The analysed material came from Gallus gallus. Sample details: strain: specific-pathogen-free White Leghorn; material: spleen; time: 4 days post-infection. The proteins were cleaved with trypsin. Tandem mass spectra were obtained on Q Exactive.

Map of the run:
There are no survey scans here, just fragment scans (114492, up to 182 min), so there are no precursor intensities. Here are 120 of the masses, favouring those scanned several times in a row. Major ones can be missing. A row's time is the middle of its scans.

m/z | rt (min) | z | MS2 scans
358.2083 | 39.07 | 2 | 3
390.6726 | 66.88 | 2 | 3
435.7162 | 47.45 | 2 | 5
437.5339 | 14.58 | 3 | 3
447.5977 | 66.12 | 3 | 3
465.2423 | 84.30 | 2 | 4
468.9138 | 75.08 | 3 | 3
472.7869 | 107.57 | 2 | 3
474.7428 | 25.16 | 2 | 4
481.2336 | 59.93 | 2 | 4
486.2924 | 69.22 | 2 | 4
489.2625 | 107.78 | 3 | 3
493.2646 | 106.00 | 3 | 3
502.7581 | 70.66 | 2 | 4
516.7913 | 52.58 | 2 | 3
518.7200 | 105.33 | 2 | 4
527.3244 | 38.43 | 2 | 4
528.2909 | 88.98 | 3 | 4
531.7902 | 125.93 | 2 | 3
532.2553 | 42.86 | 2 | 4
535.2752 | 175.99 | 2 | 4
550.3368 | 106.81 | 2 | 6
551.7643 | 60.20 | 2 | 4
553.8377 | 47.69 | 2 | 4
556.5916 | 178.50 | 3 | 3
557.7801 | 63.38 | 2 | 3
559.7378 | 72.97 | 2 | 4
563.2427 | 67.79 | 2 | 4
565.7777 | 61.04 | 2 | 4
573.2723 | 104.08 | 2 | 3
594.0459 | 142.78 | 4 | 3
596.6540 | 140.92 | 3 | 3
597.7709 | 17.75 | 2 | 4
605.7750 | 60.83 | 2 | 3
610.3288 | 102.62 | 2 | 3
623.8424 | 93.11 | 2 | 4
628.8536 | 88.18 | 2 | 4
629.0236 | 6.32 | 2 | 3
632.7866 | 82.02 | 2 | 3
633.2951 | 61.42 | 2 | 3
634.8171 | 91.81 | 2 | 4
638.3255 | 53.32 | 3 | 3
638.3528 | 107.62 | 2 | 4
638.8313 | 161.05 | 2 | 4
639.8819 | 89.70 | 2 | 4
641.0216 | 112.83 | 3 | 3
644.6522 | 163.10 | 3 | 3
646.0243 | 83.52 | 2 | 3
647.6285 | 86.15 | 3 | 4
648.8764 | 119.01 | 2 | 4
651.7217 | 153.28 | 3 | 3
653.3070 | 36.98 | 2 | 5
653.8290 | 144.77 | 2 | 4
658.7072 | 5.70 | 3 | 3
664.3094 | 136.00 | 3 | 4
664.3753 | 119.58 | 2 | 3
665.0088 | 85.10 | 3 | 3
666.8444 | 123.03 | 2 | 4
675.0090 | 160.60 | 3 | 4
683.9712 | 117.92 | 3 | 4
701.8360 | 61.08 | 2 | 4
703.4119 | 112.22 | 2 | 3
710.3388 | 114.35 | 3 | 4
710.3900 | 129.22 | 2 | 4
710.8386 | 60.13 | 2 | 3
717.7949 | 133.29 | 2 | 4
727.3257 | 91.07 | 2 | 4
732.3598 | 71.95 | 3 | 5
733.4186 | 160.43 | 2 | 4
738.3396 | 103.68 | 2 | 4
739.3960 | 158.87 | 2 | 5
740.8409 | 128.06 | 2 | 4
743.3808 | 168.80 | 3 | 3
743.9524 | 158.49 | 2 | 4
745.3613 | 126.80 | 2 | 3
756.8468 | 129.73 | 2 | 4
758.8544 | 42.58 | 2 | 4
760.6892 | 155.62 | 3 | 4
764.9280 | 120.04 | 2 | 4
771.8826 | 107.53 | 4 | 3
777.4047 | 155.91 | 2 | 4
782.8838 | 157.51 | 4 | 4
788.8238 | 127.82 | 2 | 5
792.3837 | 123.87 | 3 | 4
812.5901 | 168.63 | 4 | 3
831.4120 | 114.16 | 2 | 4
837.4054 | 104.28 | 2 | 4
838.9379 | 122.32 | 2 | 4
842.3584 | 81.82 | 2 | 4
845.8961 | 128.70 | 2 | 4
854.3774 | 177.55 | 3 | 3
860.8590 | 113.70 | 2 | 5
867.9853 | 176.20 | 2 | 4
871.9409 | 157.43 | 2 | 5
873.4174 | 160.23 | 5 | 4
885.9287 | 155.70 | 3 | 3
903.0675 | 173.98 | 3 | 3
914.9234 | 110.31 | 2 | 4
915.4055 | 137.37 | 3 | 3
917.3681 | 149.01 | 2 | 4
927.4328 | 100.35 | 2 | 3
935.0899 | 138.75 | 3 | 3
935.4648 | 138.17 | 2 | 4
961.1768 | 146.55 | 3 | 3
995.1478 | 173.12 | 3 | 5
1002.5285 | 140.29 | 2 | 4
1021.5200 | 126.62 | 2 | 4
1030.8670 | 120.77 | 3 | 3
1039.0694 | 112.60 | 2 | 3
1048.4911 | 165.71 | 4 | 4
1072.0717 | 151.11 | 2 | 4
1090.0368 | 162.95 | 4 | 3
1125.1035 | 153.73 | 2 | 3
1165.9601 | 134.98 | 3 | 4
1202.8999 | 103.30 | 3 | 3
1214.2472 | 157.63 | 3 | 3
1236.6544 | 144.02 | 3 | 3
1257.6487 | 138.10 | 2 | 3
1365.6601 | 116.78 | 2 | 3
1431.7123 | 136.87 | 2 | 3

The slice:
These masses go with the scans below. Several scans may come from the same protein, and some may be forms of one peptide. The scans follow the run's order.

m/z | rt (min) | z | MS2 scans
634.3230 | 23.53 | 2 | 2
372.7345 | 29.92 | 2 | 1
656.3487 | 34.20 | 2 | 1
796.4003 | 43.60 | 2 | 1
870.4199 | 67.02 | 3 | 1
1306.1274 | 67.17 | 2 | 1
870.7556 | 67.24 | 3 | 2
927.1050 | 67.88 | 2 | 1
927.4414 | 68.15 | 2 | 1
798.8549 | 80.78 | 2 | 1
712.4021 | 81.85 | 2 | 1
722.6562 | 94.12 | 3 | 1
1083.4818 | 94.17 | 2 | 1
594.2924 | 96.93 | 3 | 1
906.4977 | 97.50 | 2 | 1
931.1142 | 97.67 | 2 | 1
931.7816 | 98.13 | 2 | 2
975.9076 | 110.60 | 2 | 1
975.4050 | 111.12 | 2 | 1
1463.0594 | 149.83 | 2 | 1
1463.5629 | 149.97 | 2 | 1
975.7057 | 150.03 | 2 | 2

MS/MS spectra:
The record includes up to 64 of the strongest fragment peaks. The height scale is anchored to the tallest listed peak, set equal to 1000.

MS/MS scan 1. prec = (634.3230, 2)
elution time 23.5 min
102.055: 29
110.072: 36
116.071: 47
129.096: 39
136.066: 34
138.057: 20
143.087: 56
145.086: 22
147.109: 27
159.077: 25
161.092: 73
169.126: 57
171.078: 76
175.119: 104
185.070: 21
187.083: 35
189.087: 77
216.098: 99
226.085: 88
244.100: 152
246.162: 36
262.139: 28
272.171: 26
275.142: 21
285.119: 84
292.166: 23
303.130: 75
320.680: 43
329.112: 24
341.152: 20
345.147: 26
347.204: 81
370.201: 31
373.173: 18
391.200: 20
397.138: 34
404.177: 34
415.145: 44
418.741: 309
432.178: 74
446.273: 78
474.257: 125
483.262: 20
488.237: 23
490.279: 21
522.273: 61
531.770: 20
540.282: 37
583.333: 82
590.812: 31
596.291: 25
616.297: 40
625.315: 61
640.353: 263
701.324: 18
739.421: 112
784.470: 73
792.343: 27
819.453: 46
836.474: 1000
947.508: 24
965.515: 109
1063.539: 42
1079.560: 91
Best match: STNEPVGHVTAR
ID confidence: 99%
Source protein: Lipoma-preferred partner homolog (LPP, Q5F464)
What each peak is:
175.119 → y(1)
347.204 → y(3)
446.273 → y(4)
583.333 → y(5)
640.353 → y(6)
320.680 → y(6)^2
739.421 → y(7)
836.474 → y(8)
418.741 → y(8)^2
965.515 → y(9)
483.262 → y(9)^2
1079.560 → y(10)
540.282 → y(10)^2
590.812 → y(11)^2
189.087 → b(2)
303.130 → b(3)
819.453 → y(8)-NH3
947.508 → y(9)-H2O
474.257 → y(9)-H2O^2
531.770 → y(10)-NH3^2
171.078 → b(2)-H2O
285.119 → b(3)-H2O
415.145 → b(4)-NH3
161.092 → a(2)
625.315 → prec-H2O^2
216.098 → internal TN
490.279 → internal PVGHV
102.055 → immonium E
110.072 → immonium H

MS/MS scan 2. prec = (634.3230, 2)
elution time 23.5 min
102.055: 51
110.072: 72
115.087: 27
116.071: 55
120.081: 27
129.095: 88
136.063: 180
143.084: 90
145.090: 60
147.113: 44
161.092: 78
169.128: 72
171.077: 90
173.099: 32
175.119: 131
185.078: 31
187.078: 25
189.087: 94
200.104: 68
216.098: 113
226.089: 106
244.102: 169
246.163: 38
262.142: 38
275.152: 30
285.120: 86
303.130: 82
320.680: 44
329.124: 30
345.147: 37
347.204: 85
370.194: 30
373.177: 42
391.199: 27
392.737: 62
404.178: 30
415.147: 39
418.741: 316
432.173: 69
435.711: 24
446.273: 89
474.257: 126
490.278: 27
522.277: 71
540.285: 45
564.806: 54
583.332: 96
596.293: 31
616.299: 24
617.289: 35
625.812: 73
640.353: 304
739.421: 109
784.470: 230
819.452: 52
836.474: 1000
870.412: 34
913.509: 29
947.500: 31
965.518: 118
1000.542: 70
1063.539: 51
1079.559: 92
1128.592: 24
The same precursor as scan 1 and at about the same time. Shared peaks include scan 1's y(6), y(6)^2, y(7), y(8), y(8)^2, y(9), y(10) and y(10)^2.
Best match: STNEPVGHVTAR
ID confidence: 99%
Source protein: Lipoma-preferred partner homolog (LPP, Q5F464)
What each peak is:
175.119 → y(1)
347.204 → y(3)
446.273 → y(4)
583.332 → y(5)
640.353 → y(6)
320.680 → y(6)^2
739.421 → y(7)
836.474 → y(8)
418.741 → y(8)^2
965.518 → y(9)
1079.559 → y(10)
540.285 → y(10)^2
189.087 → b(2)
303.130 → b(3)
432.173 → b(4)
819.452 → y(8)-NH3
947.500 → y(9)-H2O
474.257 → y(9)-H2O^2
171.077 → b(2)-H2O
285.120 → b(3)-H2O
415.147 → b(4)-NH3
161.092 → a(2)
404.178 → a(4)
625.812 → prec-NH3^2
216.098 → internal TN
490.278 → internal PVGHV
102.055 → immonium E
110.072 → immonium H

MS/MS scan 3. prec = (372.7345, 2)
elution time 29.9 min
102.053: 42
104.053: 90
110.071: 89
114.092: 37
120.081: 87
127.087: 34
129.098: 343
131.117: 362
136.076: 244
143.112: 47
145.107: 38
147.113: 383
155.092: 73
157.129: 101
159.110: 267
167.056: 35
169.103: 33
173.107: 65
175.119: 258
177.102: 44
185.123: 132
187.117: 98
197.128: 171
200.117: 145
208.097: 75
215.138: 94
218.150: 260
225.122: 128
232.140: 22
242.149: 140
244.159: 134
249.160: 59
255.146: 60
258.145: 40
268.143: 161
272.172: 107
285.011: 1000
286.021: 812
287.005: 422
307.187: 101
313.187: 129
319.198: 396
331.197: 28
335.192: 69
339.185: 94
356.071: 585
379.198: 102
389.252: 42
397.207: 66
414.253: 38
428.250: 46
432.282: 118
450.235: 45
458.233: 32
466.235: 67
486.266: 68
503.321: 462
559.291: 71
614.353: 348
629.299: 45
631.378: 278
Best match: IQALTAK
ID confidence: 99%
Source protein: Lipoma-preferred partner homolog (LPP, Q5F464)
What each peak is:
147.113 → y(1)
218.150 → y(2)
319.198 → y(3)
432.282 → y(4)
503.321 → y(5)
631.378 → y(6)
242.149 → b(2)
313.187 → b(3)
614.353 → y(6)-NH3
307.187 → y(6)-H2O^2
225.122 → b(2)-NH3

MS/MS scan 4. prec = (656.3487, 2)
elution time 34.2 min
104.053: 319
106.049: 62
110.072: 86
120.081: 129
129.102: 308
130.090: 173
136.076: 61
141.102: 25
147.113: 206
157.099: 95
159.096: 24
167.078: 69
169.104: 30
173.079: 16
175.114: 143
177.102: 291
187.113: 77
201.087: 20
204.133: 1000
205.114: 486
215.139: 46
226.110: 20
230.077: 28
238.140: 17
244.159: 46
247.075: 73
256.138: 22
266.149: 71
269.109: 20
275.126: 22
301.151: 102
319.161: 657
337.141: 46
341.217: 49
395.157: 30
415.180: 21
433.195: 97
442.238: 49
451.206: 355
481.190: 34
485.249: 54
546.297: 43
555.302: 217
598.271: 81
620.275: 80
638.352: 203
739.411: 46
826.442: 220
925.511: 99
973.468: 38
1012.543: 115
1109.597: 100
Best match: TTPSVSTPVTGHK
ID confidence: 99%
Source protein: Lipoma-preferred partner homolog (LPP, Q5F464)
What each peak is:
147.113 → y(1)
442.238 → y(4)
739.411 → y(7)
826.442 → y(8)
925.511 → y(9)
1012.543 → y(10)
1109.597 → y(11)
555.302 → y(11)^2
129.102 → y(1)-H2O
546.297 → y(11)-H2O^2
110.072 → immonium H

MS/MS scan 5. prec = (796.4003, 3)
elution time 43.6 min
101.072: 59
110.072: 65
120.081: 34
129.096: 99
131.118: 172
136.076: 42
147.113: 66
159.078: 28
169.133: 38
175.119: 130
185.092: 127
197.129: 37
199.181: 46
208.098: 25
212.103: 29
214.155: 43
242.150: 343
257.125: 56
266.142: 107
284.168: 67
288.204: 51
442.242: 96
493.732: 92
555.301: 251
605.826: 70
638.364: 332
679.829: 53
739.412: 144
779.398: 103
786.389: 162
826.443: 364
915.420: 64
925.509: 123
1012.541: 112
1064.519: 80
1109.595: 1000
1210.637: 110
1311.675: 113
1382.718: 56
Best match: IQQGSGTSSSAATTPSVSTPVTGHK picked at isotope +1
ID confidence: 99%
Source protein: Lipoma-preferred partner homolog (LPP, Q5F464)
What each peak is:
147.113 → y(1)
284.168 → y(2)
442.242 → y(4)
638.364 → y(6)
739.412 → y(7)
826.443 → y(8)
925.509 → y(9)
1012.541 → y(10)
1109.595 → y(11)
555.301 → y(11)^2
1210.637 → y(12)
605.826 → y(12)^2
1382.718 → y(14)
242.150 → b(2)
1064.519 → y(23)-NH3^2
915.420 → b(10)-H2O
214.155 → a(2)
159.078 → internal GT
169.133 → internal PV-CO
185.092 → internal PS
197.129 → internal PV
257.125 → internal QQ
101.072 → immonium Q
110.072 → immonium H

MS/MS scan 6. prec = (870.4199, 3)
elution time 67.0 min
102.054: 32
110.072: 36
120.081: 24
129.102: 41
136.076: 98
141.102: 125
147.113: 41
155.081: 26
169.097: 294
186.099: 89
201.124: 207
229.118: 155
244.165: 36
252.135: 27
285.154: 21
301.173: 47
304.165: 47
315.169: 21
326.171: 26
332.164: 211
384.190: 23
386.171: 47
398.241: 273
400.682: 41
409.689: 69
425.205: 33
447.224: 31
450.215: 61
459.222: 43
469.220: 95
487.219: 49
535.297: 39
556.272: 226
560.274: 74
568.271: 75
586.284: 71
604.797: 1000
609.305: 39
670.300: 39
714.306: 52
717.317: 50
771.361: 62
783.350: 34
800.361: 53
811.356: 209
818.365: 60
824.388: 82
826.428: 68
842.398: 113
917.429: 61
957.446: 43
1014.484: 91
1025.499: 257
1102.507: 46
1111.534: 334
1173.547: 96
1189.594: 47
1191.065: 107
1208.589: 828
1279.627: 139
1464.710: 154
Best match: VEPAYPSSNTVGQAPPGMYQHPGPK
ID confidence: 99%
Source protein: Lipoma-preferred partner homolog (LPP, Q5F464)
What each peak is:
147.113 → y(1)
244.165 → y(2)
398.241 → y(4)
535.297 → y(5)
826.428 → y(7)
1014.484 → y(9)
1111.534 → y(10)
556.272 → y(10)^2
1208.589 → y(11)
604.797 → y(11)^2
1279.627 → y(12)
1464.710 → y(14)
1025.499 → y(20)^2
1191.065 → y(23)^2
229.118 → b(2)
326.171 → b(3)
560.274 → b(5)
129.102 → y(1)-H2O
201.124 → a(2)
141.102 → internal PA-CO
155.081 → internal PG
169.097 → internal PA
252.135 → internal PPG
285.154 → internal VGQ
315.169 → internal NTV
586.284 → internal PSSNTV
714.306 → internal PGMYQH
102.054 → immonium E
110.072 → immonium H
136.076 → immonium Y

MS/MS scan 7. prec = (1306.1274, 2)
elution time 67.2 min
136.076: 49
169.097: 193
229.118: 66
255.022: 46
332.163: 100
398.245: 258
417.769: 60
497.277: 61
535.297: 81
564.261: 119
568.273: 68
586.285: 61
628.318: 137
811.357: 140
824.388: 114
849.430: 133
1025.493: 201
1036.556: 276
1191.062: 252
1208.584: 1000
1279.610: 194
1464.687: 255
Best match: VEPAYPSSNTVGQAPPGMYQHPGPK picked at isotope +2
ID confidence: 90%
Source protein: Lipoma-preferred partner homolog (LPP, Q5F464)
What each peak is:
398.245 → y(4)
535.297 → y(5)
1208.584 → y(11)
1279.610 → y(12)
1464.687 → y(14)
1025.493 → y(20)^2
1191.062 → y(23)^2
229.118 → b(2)
824.388 → y(16)-NH3^2
169.097 → internal PA
586.285 → internal PSSNTV
136.076 → immonium Y

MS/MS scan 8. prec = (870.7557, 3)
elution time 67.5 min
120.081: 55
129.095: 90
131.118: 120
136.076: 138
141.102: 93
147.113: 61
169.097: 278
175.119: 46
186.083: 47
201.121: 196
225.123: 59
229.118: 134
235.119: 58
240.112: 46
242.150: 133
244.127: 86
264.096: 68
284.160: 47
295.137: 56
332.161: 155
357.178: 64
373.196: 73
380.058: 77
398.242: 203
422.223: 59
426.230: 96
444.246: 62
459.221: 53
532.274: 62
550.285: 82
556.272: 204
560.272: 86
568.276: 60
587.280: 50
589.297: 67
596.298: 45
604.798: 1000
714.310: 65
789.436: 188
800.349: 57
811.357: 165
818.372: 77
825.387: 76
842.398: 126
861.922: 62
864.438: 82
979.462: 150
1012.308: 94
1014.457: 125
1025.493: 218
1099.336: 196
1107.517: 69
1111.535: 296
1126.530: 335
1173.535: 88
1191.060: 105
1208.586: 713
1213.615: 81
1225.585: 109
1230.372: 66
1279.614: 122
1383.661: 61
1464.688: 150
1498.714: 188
Best match: VEPAYPSSNTVGQAPPGMYQHPGPK picked at isotope +1
ID confidence: 90%
Source protein: Lipoma-preferred partner homolog (LPP, Q5F464)
What each peak is:
147.113 → y(1)
398.242 → y(4)
1111.535 → y(10)
556.272 → y(10)^2
1208.586 → y(11)
604.798 → y(11)^2
1279.614 → y(12)
1025.493 → y(20)^2
1191.060 → y(23)^2
229.118 → b(2)
560.272 → b(5)
1498.714 → b(15)
284.160 → y(3)-NH3
1383.661 → b(14)-H2O
201.121 → a(2)
532.274 → a(5)
141.102 → internal PA-CO
169.097 → internal PA
235.119 → internal HP
332.161 → internal PAY
136.076 → immonium Y

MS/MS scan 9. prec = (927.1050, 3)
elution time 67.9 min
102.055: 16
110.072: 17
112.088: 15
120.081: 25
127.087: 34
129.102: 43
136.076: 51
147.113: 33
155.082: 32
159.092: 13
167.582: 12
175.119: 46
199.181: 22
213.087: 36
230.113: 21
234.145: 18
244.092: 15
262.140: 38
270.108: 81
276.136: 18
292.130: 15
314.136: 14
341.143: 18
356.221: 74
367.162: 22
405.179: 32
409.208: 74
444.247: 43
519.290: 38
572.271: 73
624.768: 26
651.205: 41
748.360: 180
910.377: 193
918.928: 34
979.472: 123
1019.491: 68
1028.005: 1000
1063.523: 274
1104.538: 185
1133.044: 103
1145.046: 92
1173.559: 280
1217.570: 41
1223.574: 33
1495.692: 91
Best match: GPDYGYAPPPARPSEPSYGYAPQQGR picked at isotope +1
ID confidence: 90%
Source protein: Lipoma-preferred partner homolog (LPP, Q5F464)
What each peak is:
175.119 → y(1)
1223.574 → y(11)
979.472 → y(18)^2
1028.005 → y(19)^2
1063.523 → y(20)^2
1145.046 → y(21)^2
1173.559 → y(22)^2
155.082 → b(2)
270.108 → b(3)
1019.491 → y(19)-NH3^2
127.087 → a(2)
213.087 → internal PD
292.130 → internal GYA
314.136 → internal PSE
405.179 → internal PSYG
102.055 → immonium E
112.088 → immonium R-NH3
136.076 → immonium Y

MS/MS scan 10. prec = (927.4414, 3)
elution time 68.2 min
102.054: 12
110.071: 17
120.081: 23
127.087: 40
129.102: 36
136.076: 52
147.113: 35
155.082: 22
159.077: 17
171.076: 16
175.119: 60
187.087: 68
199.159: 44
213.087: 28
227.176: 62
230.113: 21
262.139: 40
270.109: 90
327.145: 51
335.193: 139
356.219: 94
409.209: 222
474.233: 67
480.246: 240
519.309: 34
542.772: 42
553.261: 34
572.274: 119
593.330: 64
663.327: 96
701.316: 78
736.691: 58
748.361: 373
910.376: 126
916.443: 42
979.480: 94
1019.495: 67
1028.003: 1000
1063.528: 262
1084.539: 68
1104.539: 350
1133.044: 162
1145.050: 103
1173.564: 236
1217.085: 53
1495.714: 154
Best match: GPDYGYAPPPARPSEPSYGYAPQQGR picked at isotope +2
ID confidence: 90%
Source protein: Lipoma-preferred partner homolog (LPP, Q5F464)
What each peak is:
175.119 → y(1)
979.480 → y(18)^2
1028.003 → y(19)^2
1063.528 → y(20)^2
1145.050 → y(21)^2
1173.564 → y(22)^2
155.082 → b(2)
270.109 → b(3)
1019.495 → y(19)-NH3^2
127.087 → a(2)
102.054 → immonium E
136.076 → immonium Y

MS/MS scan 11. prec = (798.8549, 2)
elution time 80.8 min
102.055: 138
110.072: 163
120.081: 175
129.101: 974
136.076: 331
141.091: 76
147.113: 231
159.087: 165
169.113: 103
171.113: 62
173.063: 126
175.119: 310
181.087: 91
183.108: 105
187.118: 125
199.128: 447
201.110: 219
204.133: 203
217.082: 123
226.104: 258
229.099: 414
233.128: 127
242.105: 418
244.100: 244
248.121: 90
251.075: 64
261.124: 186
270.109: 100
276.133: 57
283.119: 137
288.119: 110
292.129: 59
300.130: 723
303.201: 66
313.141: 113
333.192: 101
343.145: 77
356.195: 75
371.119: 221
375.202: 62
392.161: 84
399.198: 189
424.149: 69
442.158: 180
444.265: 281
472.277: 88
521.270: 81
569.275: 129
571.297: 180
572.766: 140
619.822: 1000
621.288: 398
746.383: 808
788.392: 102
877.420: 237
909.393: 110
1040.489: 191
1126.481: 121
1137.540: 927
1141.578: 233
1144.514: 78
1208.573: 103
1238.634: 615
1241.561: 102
Best match: N[+0.9840]GSEAPYMPQSTWK
ID confidence: 90%
Source protein: Lipoma-preferred partner homolog (LPP, Q5F464)
What each peak is:
147.113 → y(1)
333.192 → y(2)
521.270 → y(4)
746.383 → y(6)
877.420 → y(7)
1040.489 → y(8)
1137.540 → y(9)
569.275 → y(9)^2
1208.573 → y(10)
129.101 → y(1)-H2O
371.119 → b(4)-H2O
442.158 → b(5)-H2O
270.109 → internal SEA-H2O
288.119 → internal SEA
392.161 → internal PYM
102.055 → immonium E
136.076 → immonium Y

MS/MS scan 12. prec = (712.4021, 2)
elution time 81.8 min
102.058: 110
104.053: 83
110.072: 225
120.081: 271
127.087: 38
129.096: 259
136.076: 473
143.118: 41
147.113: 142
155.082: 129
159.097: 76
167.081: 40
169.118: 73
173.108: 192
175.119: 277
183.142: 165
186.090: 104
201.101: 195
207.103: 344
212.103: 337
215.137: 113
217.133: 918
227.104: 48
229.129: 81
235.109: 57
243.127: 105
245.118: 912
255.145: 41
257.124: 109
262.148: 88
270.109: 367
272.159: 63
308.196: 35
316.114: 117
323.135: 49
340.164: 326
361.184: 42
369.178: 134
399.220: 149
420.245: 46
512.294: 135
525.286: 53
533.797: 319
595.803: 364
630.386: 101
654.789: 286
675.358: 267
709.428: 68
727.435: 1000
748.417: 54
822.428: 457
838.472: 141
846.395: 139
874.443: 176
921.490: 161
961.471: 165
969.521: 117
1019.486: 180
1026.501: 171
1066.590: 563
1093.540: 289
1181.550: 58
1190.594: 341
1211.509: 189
Best match: MIIPNQPPLTATK
ID confidence: 99%
Source protein: Lipoma-preferred partner homolog (LPP, Q5F464)
What each peak is:
147.113 → y(1)
420.245 → y(4)
630.386 → y(6)
727.435 → y(7)
1066.590 → y(10)
533.797 → y(10)^2
709.428 → y(7)-H2O
838.472 → y(8)-NH3
525.286 → y(10)-NH3^2
874.443 → b(8)-NH3
308.196 → internal PPL
340.164 → internal PNQ
104.053 → immonium M

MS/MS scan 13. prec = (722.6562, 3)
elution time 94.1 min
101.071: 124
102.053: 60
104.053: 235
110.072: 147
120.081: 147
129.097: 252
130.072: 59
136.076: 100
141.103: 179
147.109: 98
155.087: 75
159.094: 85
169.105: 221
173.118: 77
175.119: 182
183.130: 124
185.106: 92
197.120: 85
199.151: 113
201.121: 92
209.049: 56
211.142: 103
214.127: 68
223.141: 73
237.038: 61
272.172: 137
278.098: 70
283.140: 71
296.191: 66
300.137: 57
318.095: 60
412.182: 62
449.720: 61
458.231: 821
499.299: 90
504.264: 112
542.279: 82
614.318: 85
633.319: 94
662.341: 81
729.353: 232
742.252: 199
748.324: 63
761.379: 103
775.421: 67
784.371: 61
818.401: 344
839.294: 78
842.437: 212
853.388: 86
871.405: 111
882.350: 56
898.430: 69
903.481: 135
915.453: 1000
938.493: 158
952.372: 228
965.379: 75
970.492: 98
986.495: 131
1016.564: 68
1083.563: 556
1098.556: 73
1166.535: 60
Best match: C[+45.9877]SVC[+45.9877]KEPIMPAPGQEETVR
ID confidence: 99%
Source protein: Lipoma-preferred partner homolog (LPP, Q5F464)
What each peak is:
175.119 → y(1)
633.319 → y(5)
761.379 → y(6)
818.401 → y(7)
915.453 → y(8)
458.231 → y(8)^2
986.495 → y(9)
1083.563 → y(10)
542.279 → y(10)^2
237.038 → b(2)
742.252 → b(6)
839.294 → b(7)
952.372 → b(8)
898.430 → y(8)-NH3
449.720 → y(8)-NH3^2
318.095 → b(3)-H2O
278.098 → internal C[+45.9877]K
283.140 → internal PGQ
300.137 → internal MPA
412.182 → internal PGQE
101.071 → immonium Q
104.053 → immonium M

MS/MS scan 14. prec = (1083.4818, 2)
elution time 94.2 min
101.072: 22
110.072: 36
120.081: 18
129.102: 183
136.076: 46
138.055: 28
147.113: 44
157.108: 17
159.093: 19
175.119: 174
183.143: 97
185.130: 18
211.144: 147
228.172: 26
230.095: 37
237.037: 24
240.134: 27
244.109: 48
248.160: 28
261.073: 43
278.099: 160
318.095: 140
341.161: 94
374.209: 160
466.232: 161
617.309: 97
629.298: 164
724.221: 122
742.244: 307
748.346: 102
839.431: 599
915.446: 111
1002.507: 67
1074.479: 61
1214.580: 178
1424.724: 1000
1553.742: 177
Same neutral mass as scan 13, in a different charge state and at about the same time. The peaks in common include that scan's b(2), b(6), y(1) and y(8).
Best match: C[+45.9877]SVC[+45.9877]KEPIMPAPGQEETVR
ID confidence: 90%
Source protein: Lipoma-preferred partner homolog (LPP, Q5F464)
What each peak is:
175.119 → y(1)
915.446 → y(8)
1214.580 → y(11)
1424.724 → y(13)
1553.742 → y(14)
237.037 → b(2)
742.244 → b(6)
157.108 → y(1)-H2O
318.095 → b(3)-H2O
724.221 → b(6)-H2O
1074.479 → prec-H2O^2
211.144 → internal PI
278.099 → internal C[+45.9877]K
101.072 → immonium Q

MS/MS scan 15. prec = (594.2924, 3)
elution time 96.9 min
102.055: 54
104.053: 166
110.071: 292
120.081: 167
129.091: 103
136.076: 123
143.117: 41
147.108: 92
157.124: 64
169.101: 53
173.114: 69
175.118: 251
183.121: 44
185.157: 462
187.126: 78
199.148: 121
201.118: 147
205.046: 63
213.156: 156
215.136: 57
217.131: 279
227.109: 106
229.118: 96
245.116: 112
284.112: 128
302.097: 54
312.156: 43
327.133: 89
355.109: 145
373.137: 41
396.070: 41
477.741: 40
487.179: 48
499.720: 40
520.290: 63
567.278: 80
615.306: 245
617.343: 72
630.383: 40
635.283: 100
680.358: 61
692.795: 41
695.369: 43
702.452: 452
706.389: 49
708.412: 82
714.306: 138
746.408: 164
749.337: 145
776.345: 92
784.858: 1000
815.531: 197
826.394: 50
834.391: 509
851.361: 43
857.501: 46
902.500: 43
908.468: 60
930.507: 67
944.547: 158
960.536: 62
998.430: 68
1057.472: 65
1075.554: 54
Best match: IVALDRDFHVQC[+45.9877]YR
ID confidence: 99%
Source protein: Lipoma-preferred partner homolog (LPP, Q5F464)
What each peak is:
175.118 → y(1)
487.179 → y(3)
714.306 → y(5)
851.361 → y(6)
998.430 → y(7)
499.720 → y(7)^2
635.283 → y(9)^2
692.795 → y(10)^2
749.337 → y(11)^2
784.858 → y(12)^2
834.391 → y(13)^2
213.156 → b(2)
930.507 → b(8)
776.345 → y(12)-NH3^2
229.118 → internal LD
110.071 → immonium H
120.081 → immonium F
136.076 → immonium Y
Probably co-isolated: EDGAISTILIR, 2+, precursor 594.34. Ions: b(3) 302.097, b(4) 373.137, y(6) 702.452, y(7) 815.531

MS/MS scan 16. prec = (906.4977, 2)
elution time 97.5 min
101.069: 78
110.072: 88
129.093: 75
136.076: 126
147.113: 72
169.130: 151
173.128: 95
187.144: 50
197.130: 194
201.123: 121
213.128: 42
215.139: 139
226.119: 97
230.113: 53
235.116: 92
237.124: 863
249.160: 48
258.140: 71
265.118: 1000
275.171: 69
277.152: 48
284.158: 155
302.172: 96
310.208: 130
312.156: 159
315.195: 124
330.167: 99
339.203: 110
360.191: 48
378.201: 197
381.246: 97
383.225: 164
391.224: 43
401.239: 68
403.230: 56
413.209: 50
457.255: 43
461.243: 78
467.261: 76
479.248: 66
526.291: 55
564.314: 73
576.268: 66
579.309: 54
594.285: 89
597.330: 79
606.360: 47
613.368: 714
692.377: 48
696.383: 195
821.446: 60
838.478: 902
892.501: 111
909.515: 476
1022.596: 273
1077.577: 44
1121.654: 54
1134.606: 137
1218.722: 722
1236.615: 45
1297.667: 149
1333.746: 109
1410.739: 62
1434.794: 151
Best match: TYITDPVLAPQPLQQK
ID confidence: 99%
Source protein: Lipoma-preferred partner homolog (LPP, Q5F464)
What each peak is:
147.113 → y(1)
275.171 → y(2)
403.230 → y(3)
613.368 → y(5)
838.478 → y(7)
909.515 → y(8)
1022.596 → y(9)
1218.722 → y(11)
1333.746 → y(12)
1434.794 → y(13)
265.118 → b(2)
378.201 → b(3)
479.248 → b(4)
821.446 → y(7)-NH3
360.191 → b(3)-H2O
461.243 → b(4)-H2O
576.268 → b(5)-H2O
237.124 → a(2)
187.144 → internal IT-CO
197.130 → internal PV
215.139 → internal IT
226.119 → internal PQ
249.160 → internal YI-CO
277.152 → internal YI
312.156 → internal DPV
330.167 → internal ITD
339.203 → internal QPL
467.261 → internal QPLQ
564.314 → internal PQPLQ
606.360 → internal PVLAPQ
692.377 → internal PQPLQQ
101.069 → immonium Q
136.076 → immonium Y

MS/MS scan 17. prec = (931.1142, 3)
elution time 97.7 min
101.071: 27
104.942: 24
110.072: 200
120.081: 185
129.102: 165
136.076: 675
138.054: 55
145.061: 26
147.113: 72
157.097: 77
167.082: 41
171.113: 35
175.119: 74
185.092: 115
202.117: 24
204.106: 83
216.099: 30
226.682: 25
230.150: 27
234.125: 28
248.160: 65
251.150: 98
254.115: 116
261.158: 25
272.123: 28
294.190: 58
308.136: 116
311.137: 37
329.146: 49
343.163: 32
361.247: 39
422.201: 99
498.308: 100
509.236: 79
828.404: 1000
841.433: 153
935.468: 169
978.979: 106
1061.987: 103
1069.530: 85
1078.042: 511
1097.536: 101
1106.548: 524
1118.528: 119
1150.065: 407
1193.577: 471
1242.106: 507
Best match: SGYPSSGPTSSTPAFRPEDELEHLTK picked at isotope +1
ID confidence: 99%
Source protein: Lipoma-preferred partner homolog (LPP, Q5F464)
What each peak is:
147.113 → y(1)
248.160 → y(2)
361.247 → y(3)
498.308 → y(4)
841.433 → y(14)^2
935.468 → y(16)^2
978.979 → y(17)^2
1078.042 → y(19)^2
1106.548 → y(20)^2
1150.065 → y(21)^2
1193.577 → y(22)^2
1242.106 → y(23)^2
828.404 → y(23)^3
145.061 → b(2)
129.102 → y(1)-H2O
230.150 → y(2)-H2O
1069.530 → y(19)-NH3^2
1097.536 → y(20)-H2O^2
157.097 → internal PS-CO
167.082 → internal PS-H2O
185.092 → internal PS
251.150 → internal HL
254.115 → internal PSS-H2O
272.123 → internal PSS
329.146 → internal PSSG
343.163 → internal SGPT
509.236 → internal ELEH
110.072 → immonium H
120.081 → immonium F
136.076 → immonium Y

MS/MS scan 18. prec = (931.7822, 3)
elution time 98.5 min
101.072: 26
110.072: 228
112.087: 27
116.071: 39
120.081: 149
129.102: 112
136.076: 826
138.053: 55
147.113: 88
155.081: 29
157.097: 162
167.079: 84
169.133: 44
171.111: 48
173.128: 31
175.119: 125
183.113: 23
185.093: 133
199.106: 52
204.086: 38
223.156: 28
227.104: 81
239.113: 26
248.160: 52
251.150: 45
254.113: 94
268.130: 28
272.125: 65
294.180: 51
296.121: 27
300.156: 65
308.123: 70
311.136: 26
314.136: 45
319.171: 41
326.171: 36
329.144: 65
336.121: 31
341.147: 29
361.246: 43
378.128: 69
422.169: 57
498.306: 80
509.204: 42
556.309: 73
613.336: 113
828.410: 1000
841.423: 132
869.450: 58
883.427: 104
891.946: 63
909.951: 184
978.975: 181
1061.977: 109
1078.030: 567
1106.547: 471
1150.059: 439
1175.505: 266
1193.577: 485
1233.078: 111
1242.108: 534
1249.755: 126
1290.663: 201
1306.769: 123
Best match: SGYPSSGPTSSTPAFRPEDELEHLTK picked at isotope +3
ID confidence: 90%
Source protein: Lipoma-preferred partner homolog (LPP, Q5F464)
What each peak is:
147.113 → y(1)
248.160 → y(2)
361.246 → y(3)
498.306 → y(4)
841.423 → y(14)^2
891.946 → y(15)^2
978.975 → y(17)^2
1078.030 → y(19)^2
1106.547 → y(20)^2
1150.059 → y(21)^2
1193.577 → y(22)^2
1242.108 → y(23)^2
828.410 → y(23)^3
308.123 → b(3)
129.102 → y(1)-H2O
116.071 → y(2)-NH3^2
883.427 → y(15)-NH3^2
1233.078 → y(23)-H2O^2
155.081 → internal GP
157.097 → internal PS-CO
167.079 → internal PS-H2O
171.111 → internal PT-CO
185.093 → internal PS
199.106 → internal PT
223.156 → internal HL-CO
227.104 → internal PE
251.150 → internal HL
254.113 → internal PSS-H2O
272.125 → internal PSS
329.144 → internal PSSG
110.072 → immonium H
112.087 → immonium R-NH3
120.081 → immonium F
136.076 → immonium Y

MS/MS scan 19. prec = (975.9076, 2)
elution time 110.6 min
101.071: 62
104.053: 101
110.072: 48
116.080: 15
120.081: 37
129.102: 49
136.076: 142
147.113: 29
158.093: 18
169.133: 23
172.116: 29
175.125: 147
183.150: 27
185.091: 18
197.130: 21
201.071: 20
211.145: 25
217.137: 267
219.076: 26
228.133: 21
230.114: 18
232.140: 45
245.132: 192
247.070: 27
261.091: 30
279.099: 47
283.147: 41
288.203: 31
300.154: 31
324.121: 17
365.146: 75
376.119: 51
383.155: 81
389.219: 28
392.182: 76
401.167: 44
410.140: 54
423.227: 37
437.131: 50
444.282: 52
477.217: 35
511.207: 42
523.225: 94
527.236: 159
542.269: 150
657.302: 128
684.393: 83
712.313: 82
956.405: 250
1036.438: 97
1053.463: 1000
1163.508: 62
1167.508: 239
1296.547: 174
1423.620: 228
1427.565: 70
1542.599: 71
Best match: MLYDMENPPSDDYFGR picked at isotope +1
ID confidence: 99%
Source protein: Lipoma-preferred partner homolog (LPP, Q5F464)
What each peak is:
232.140 → y(2)
542.269 → y(4)
657.302 → y(5)
956.405 → y(8)
1053.463 → y(9)
527.236 → y(9)^2
1167.508 → y(10)
1296.547 → y(11)
1427.565 → y(12)
1542.599 → y(13)
245.132 → b(2)
523.225 → b(4)
158.093 → y(1)-NH3
1036.438 → y(9)-NH3
217.137 → a(2)
185.091 → internal PS
261.091 → internal ME
279.099 → internal YD
376.119 → internal DME
392.182 → internal LYD
410.140 → internal YDM
104.053 → immonium M
120.081 → immonium F
136.076 → immonium Y

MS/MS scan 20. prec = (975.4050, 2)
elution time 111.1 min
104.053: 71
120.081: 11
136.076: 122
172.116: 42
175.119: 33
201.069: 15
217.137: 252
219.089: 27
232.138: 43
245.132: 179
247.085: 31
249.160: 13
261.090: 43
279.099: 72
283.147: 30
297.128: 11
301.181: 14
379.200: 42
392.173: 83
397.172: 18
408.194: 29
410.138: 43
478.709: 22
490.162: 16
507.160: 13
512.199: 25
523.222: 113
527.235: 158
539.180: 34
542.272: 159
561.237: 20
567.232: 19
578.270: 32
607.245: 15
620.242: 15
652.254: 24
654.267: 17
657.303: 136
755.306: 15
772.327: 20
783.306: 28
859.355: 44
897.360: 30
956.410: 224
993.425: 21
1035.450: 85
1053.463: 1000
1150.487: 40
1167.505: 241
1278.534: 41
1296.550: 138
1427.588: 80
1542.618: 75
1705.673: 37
Best match: MLYDMENPPSDDYFGR
ID confidence: 99%
Source protein: Lipoma-preferred partner homolog (LPP, Q5F464)
What each peak is:
175.119 → y(1)
232.138 → y(2)
542.272 → y(4)
657.303 → y(5)
772.327 → y(6)
859.355 → y(7)
956.410 → y(8)
478.709 → y(8)^2
1053.463 → y(9)
527.235 → y(9)^2
1167.505 → y(10)
1296.550 → y(11)
1427.588 → y(12)
1542.618 → y(13)
1705.673 → y(14)
245.132 → b(2)
408.194 → b(3)
523.222 → b(4)
654.267 → b(5)
783.306 → b(6)
755.306 → y(6)-NH3
1035.450 → y(9)-H2O
1150.487 → y(10)-NH3
1278.534 → y(11)-H2O
217.137 → a(2)
261.090 → internal ME
279.099 → internal YD
397.172 → internal PPSD
410.138 → internal YDM
490.162 → internal DMEN
512.199 → internal PPSDD
539.180 → internal YDME
104.053 → immonium M
120.081 → immonium F
136.076 → immonium Y

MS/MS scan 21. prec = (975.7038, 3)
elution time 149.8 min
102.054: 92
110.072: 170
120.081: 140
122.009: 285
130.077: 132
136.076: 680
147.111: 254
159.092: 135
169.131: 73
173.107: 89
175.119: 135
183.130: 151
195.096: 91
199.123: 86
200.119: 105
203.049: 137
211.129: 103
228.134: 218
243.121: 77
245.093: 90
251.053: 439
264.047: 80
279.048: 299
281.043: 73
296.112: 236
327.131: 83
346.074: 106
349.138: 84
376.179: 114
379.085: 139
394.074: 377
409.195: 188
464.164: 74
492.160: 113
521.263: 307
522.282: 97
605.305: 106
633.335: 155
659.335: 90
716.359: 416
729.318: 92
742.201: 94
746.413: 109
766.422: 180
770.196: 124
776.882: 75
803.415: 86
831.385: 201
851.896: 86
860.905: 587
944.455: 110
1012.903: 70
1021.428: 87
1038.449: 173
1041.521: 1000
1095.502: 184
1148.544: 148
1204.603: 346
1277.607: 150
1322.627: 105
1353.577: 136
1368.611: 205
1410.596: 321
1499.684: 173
Best match: C[+45.9877]EDC[+45.9877]GGLLSEGDNQGC[+45.9877]YPLDGHILC[+45.9877]K picked at isotope +2
ID confidence: 50%
Other contenders: C[+45.9877]EDC[+45.9877]GGLLSEGDN[+0.9840]QGC[+45.9877]YPLDGHILC[+45.9877]K picked at isotope +1 (prob. 40%); C[+45.9877]EDC[+45.9877]GGLLSEGDNQ[+0.9840]GC[+45.9877]YPLDGHILC[+45.9877]K picked at isotope +1 (prob. 10%)
Source protein: Lipoma-preferred partner homolog (LPP, Q5F464)
What each peak is for the leading candidate:
147.111 → y(1)
296.112 → y(2)
409.195 → y(3)
522.282 → y(4)
659.335 → y(5)
716.359 → y(6)
831.385 → y(7)
944.455 → y(8)
1041.521 → y(9)
521.263 → y(9)^2
1204.603 → y(10)
1353.577 → y(11)
1410.596 → y(12)
279.048 → b(2)
394.074 → b(3)
770.196 → b(7)
122.009 → a(1)
251.053 → a(2)
742.201 → a(7)
228.134 → internal GGL
264.047 → internal C[+45.9877]GG
633.335 → internal PLDGHI
102.054 → immonium E
110.072 → immonium H
136.076 → immonium Y

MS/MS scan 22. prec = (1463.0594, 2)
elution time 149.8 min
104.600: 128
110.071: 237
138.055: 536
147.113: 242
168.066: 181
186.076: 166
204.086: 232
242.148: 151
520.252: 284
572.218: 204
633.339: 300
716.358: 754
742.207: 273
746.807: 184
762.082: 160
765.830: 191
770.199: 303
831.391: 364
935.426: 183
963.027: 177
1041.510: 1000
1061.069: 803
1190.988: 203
Best match: C[+45.9877]EDC[+45.9877]GGLLSEGDNQGC[+45.9877]YPLDGHILC[+45.9877]K picked at isotope +2
ID confidence: 60%
Source protein: Lipoma-preferred partner homolog (LPP, Q5F464), if the peptide is right
What each peak is:
147.113 → y(1)
716.358 → y(6)
831.391 → y(7)
770.199 → b(7)
742.207 → a(7)
520.252 → internal PLDGH
633.339 → internal PLDGHI
110.071 → immonium H

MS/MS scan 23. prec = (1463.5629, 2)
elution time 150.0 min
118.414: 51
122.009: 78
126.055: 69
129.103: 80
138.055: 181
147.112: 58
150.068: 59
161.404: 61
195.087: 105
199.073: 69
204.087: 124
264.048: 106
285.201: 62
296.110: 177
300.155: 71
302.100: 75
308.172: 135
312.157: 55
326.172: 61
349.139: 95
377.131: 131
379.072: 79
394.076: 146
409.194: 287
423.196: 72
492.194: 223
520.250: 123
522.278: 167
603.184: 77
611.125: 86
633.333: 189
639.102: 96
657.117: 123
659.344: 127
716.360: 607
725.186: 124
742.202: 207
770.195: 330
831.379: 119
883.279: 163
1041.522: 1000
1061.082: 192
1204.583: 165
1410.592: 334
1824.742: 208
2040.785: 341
Best match: C[+45.9877]EDC[+45.9877]GGLLSEGDNQGC[+45.9877]YPLDGHILC[+45.9877]K picked at isotope +3
ID confidence: 99%
Source protein: Lipoma-preferred partner homolog (LPP, Q5F464)
What each peak is:
147.112 → y(1)
296.110 → y(2)
409.194 → y(3)
522.278 → y(4)
659.344 → y(5)
716.360 → y(6)
831.379 → y(7)
1041.522 → y(9)
1204.583 → y(10)
1410.592 → y(12)
1824.742 → y(16)
394.076 → b(3)
657.117 → b(6)
770.195 → b(7)
883.279 → b(8)
129.103 → y(1)-H2O
639.102 → b(6)-H2O
122.009 → a(1)
742.202 → a(7)
195.087 → internal GH
264.048 → internal C[+45.9877]GG
302.100 → internal EGD
308.172 → internal GHI
326.172 → internal PLD
377.131 → internal C[+45.9877]GGL
379.072 → internal DC[+45.9877]GG
423.196 → internal LDGH
520.250 → internal PLDGH
633.333 → internal PLDGHI

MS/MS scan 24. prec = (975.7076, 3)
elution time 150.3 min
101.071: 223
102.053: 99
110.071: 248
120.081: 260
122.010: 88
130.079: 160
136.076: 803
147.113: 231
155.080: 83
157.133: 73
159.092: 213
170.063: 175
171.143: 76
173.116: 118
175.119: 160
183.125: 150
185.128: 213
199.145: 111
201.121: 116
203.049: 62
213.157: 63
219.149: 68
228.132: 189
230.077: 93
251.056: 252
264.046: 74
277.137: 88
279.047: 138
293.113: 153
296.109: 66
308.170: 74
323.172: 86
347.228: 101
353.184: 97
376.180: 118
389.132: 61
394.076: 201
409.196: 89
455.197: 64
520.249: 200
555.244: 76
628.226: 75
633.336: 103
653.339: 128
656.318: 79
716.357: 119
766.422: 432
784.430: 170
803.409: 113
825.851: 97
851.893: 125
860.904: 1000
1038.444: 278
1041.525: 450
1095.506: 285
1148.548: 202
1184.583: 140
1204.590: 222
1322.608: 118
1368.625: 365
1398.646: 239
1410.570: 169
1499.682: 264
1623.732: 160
Best match: C[+45.9877]EDC[+45.9877]GGLLSEGDNQGC[+45.9877]YPLDGHILC[+45.9877]K picked at isotope +2
ID confidence: 85%
Source protein: Lipoma-preferred partner homolog (LPP, Q5F464)
What each peak is:
147.113 → y(1)
296.109 → y(2)
409.196 → y(3)
716.357 → y(6)
1041.525 → y(9)
1204.590 → y(10)
279.047 → b(2)
394.076 → b(3)
122.010 → a(1)
251.056 → a(2)
264.046 → internal C[+45.9877]GG
308.170 → internal GHI
389.132 → internal SEGD
520.249 → internal PLDGH
633.336 → internal PLDGHI
101.071 → immonium Q
110.071 → immonium H
136.076 → immonium Y

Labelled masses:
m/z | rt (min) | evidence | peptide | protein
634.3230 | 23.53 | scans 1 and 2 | STNEPVGHVTAR | LPP
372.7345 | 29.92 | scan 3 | IQALTAK | LPP
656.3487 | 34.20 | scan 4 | TTPSVSTPVTGHK | LPP
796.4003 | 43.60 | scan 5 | IQQGSGTSSSAATTPSVSTPVTGHK picked at isotope +1 | LPP
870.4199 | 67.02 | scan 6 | VEPAYPSSNTVGQAPPGMYQHPGPK | LPP
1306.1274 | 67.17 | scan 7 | VEPAYPSSNTVGQAPPGMYQHPGPK picked at isotope +2 | LPP
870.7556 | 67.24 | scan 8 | VEPAYPSSNTVGQAPPGMYQHPGPK picked at isotope +1 | LPP
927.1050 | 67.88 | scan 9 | GPDYGYAPPPARPSEPSYGYAPQQGR picked at isotope +1 | LPP
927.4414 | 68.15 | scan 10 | GPDYGYAPPPARPSEPSYGYAPQQGR picked at isotope +2 | LPP
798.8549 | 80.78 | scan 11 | N[+0.9840]GSEAPYMPQSTWK | LPP
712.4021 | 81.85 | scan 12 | MIIPNQPPLTATK | LPP
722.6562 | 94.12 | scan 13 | C[+45.9877]SVC[+45.9877]KEPIMPAPGQEETVR | LPP
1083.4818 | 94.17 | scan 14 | C[+45.9877]SVC[+45.9877]KEPIMPAPGQEETVR | LPP
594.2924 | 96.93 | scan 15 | IVALDRDFHVQC[+45.9877]YR | LPP
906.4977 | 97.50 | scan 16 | TYITDPVLAPQPLQQK | LPP
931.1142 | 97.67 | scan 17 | SGYPSSGPTSSTPAFRPEDELEHLTK picked at isotope +1 | LPP
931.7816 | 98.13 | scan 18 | SGYPSSGPTSSTPAFRPEDELEHLTK picked at isotope +3 | LPP
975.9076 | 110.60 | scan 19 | MLYDMENPPSDDYFGR picked at isotope +1 | LPP
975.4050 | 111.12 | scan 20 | MLYDMENPPSDDYFGR | LPP
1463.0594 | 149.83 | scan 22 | C[+45.9877]EDC[+45.9877]GGLLSEGDNQGC[+45.9877]YPLDGHILC[+45.9877]K picked at isotope +2 (uncertain) | LPP, if the peptide is right
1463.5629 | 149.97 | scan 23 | C[+45.9877]EDC[+45.9877]GGLLSEGDNQGC[+45.9877]YPLDGHILC[+45.9877]K picked at isotope +3 | LPP
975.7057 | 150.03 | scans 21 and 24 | C[+45.9877]EDC[+45.9877]GGLLSEGDNQGC[+45.9877]YPLDGHILC[+45.9877]K picked at isotope +2 | LPP

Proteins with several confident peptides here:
- Scans 1, 2, 3, 4, 5, 6, 7, 8, 9, 10, 11, 12, 13, 14, 15, 16, 17, 18, 19, 20, 21, 23 and 24: 14 peptides of Lipoma-preferred partner homolog (LPP, Q5F464). These scans cover residues 11-22, 140-164, 166-178, 271-296, 309-347, 349-390, 392-407, 528-586 and 593-599 of its 604 residues. Scan 22 may belong here too.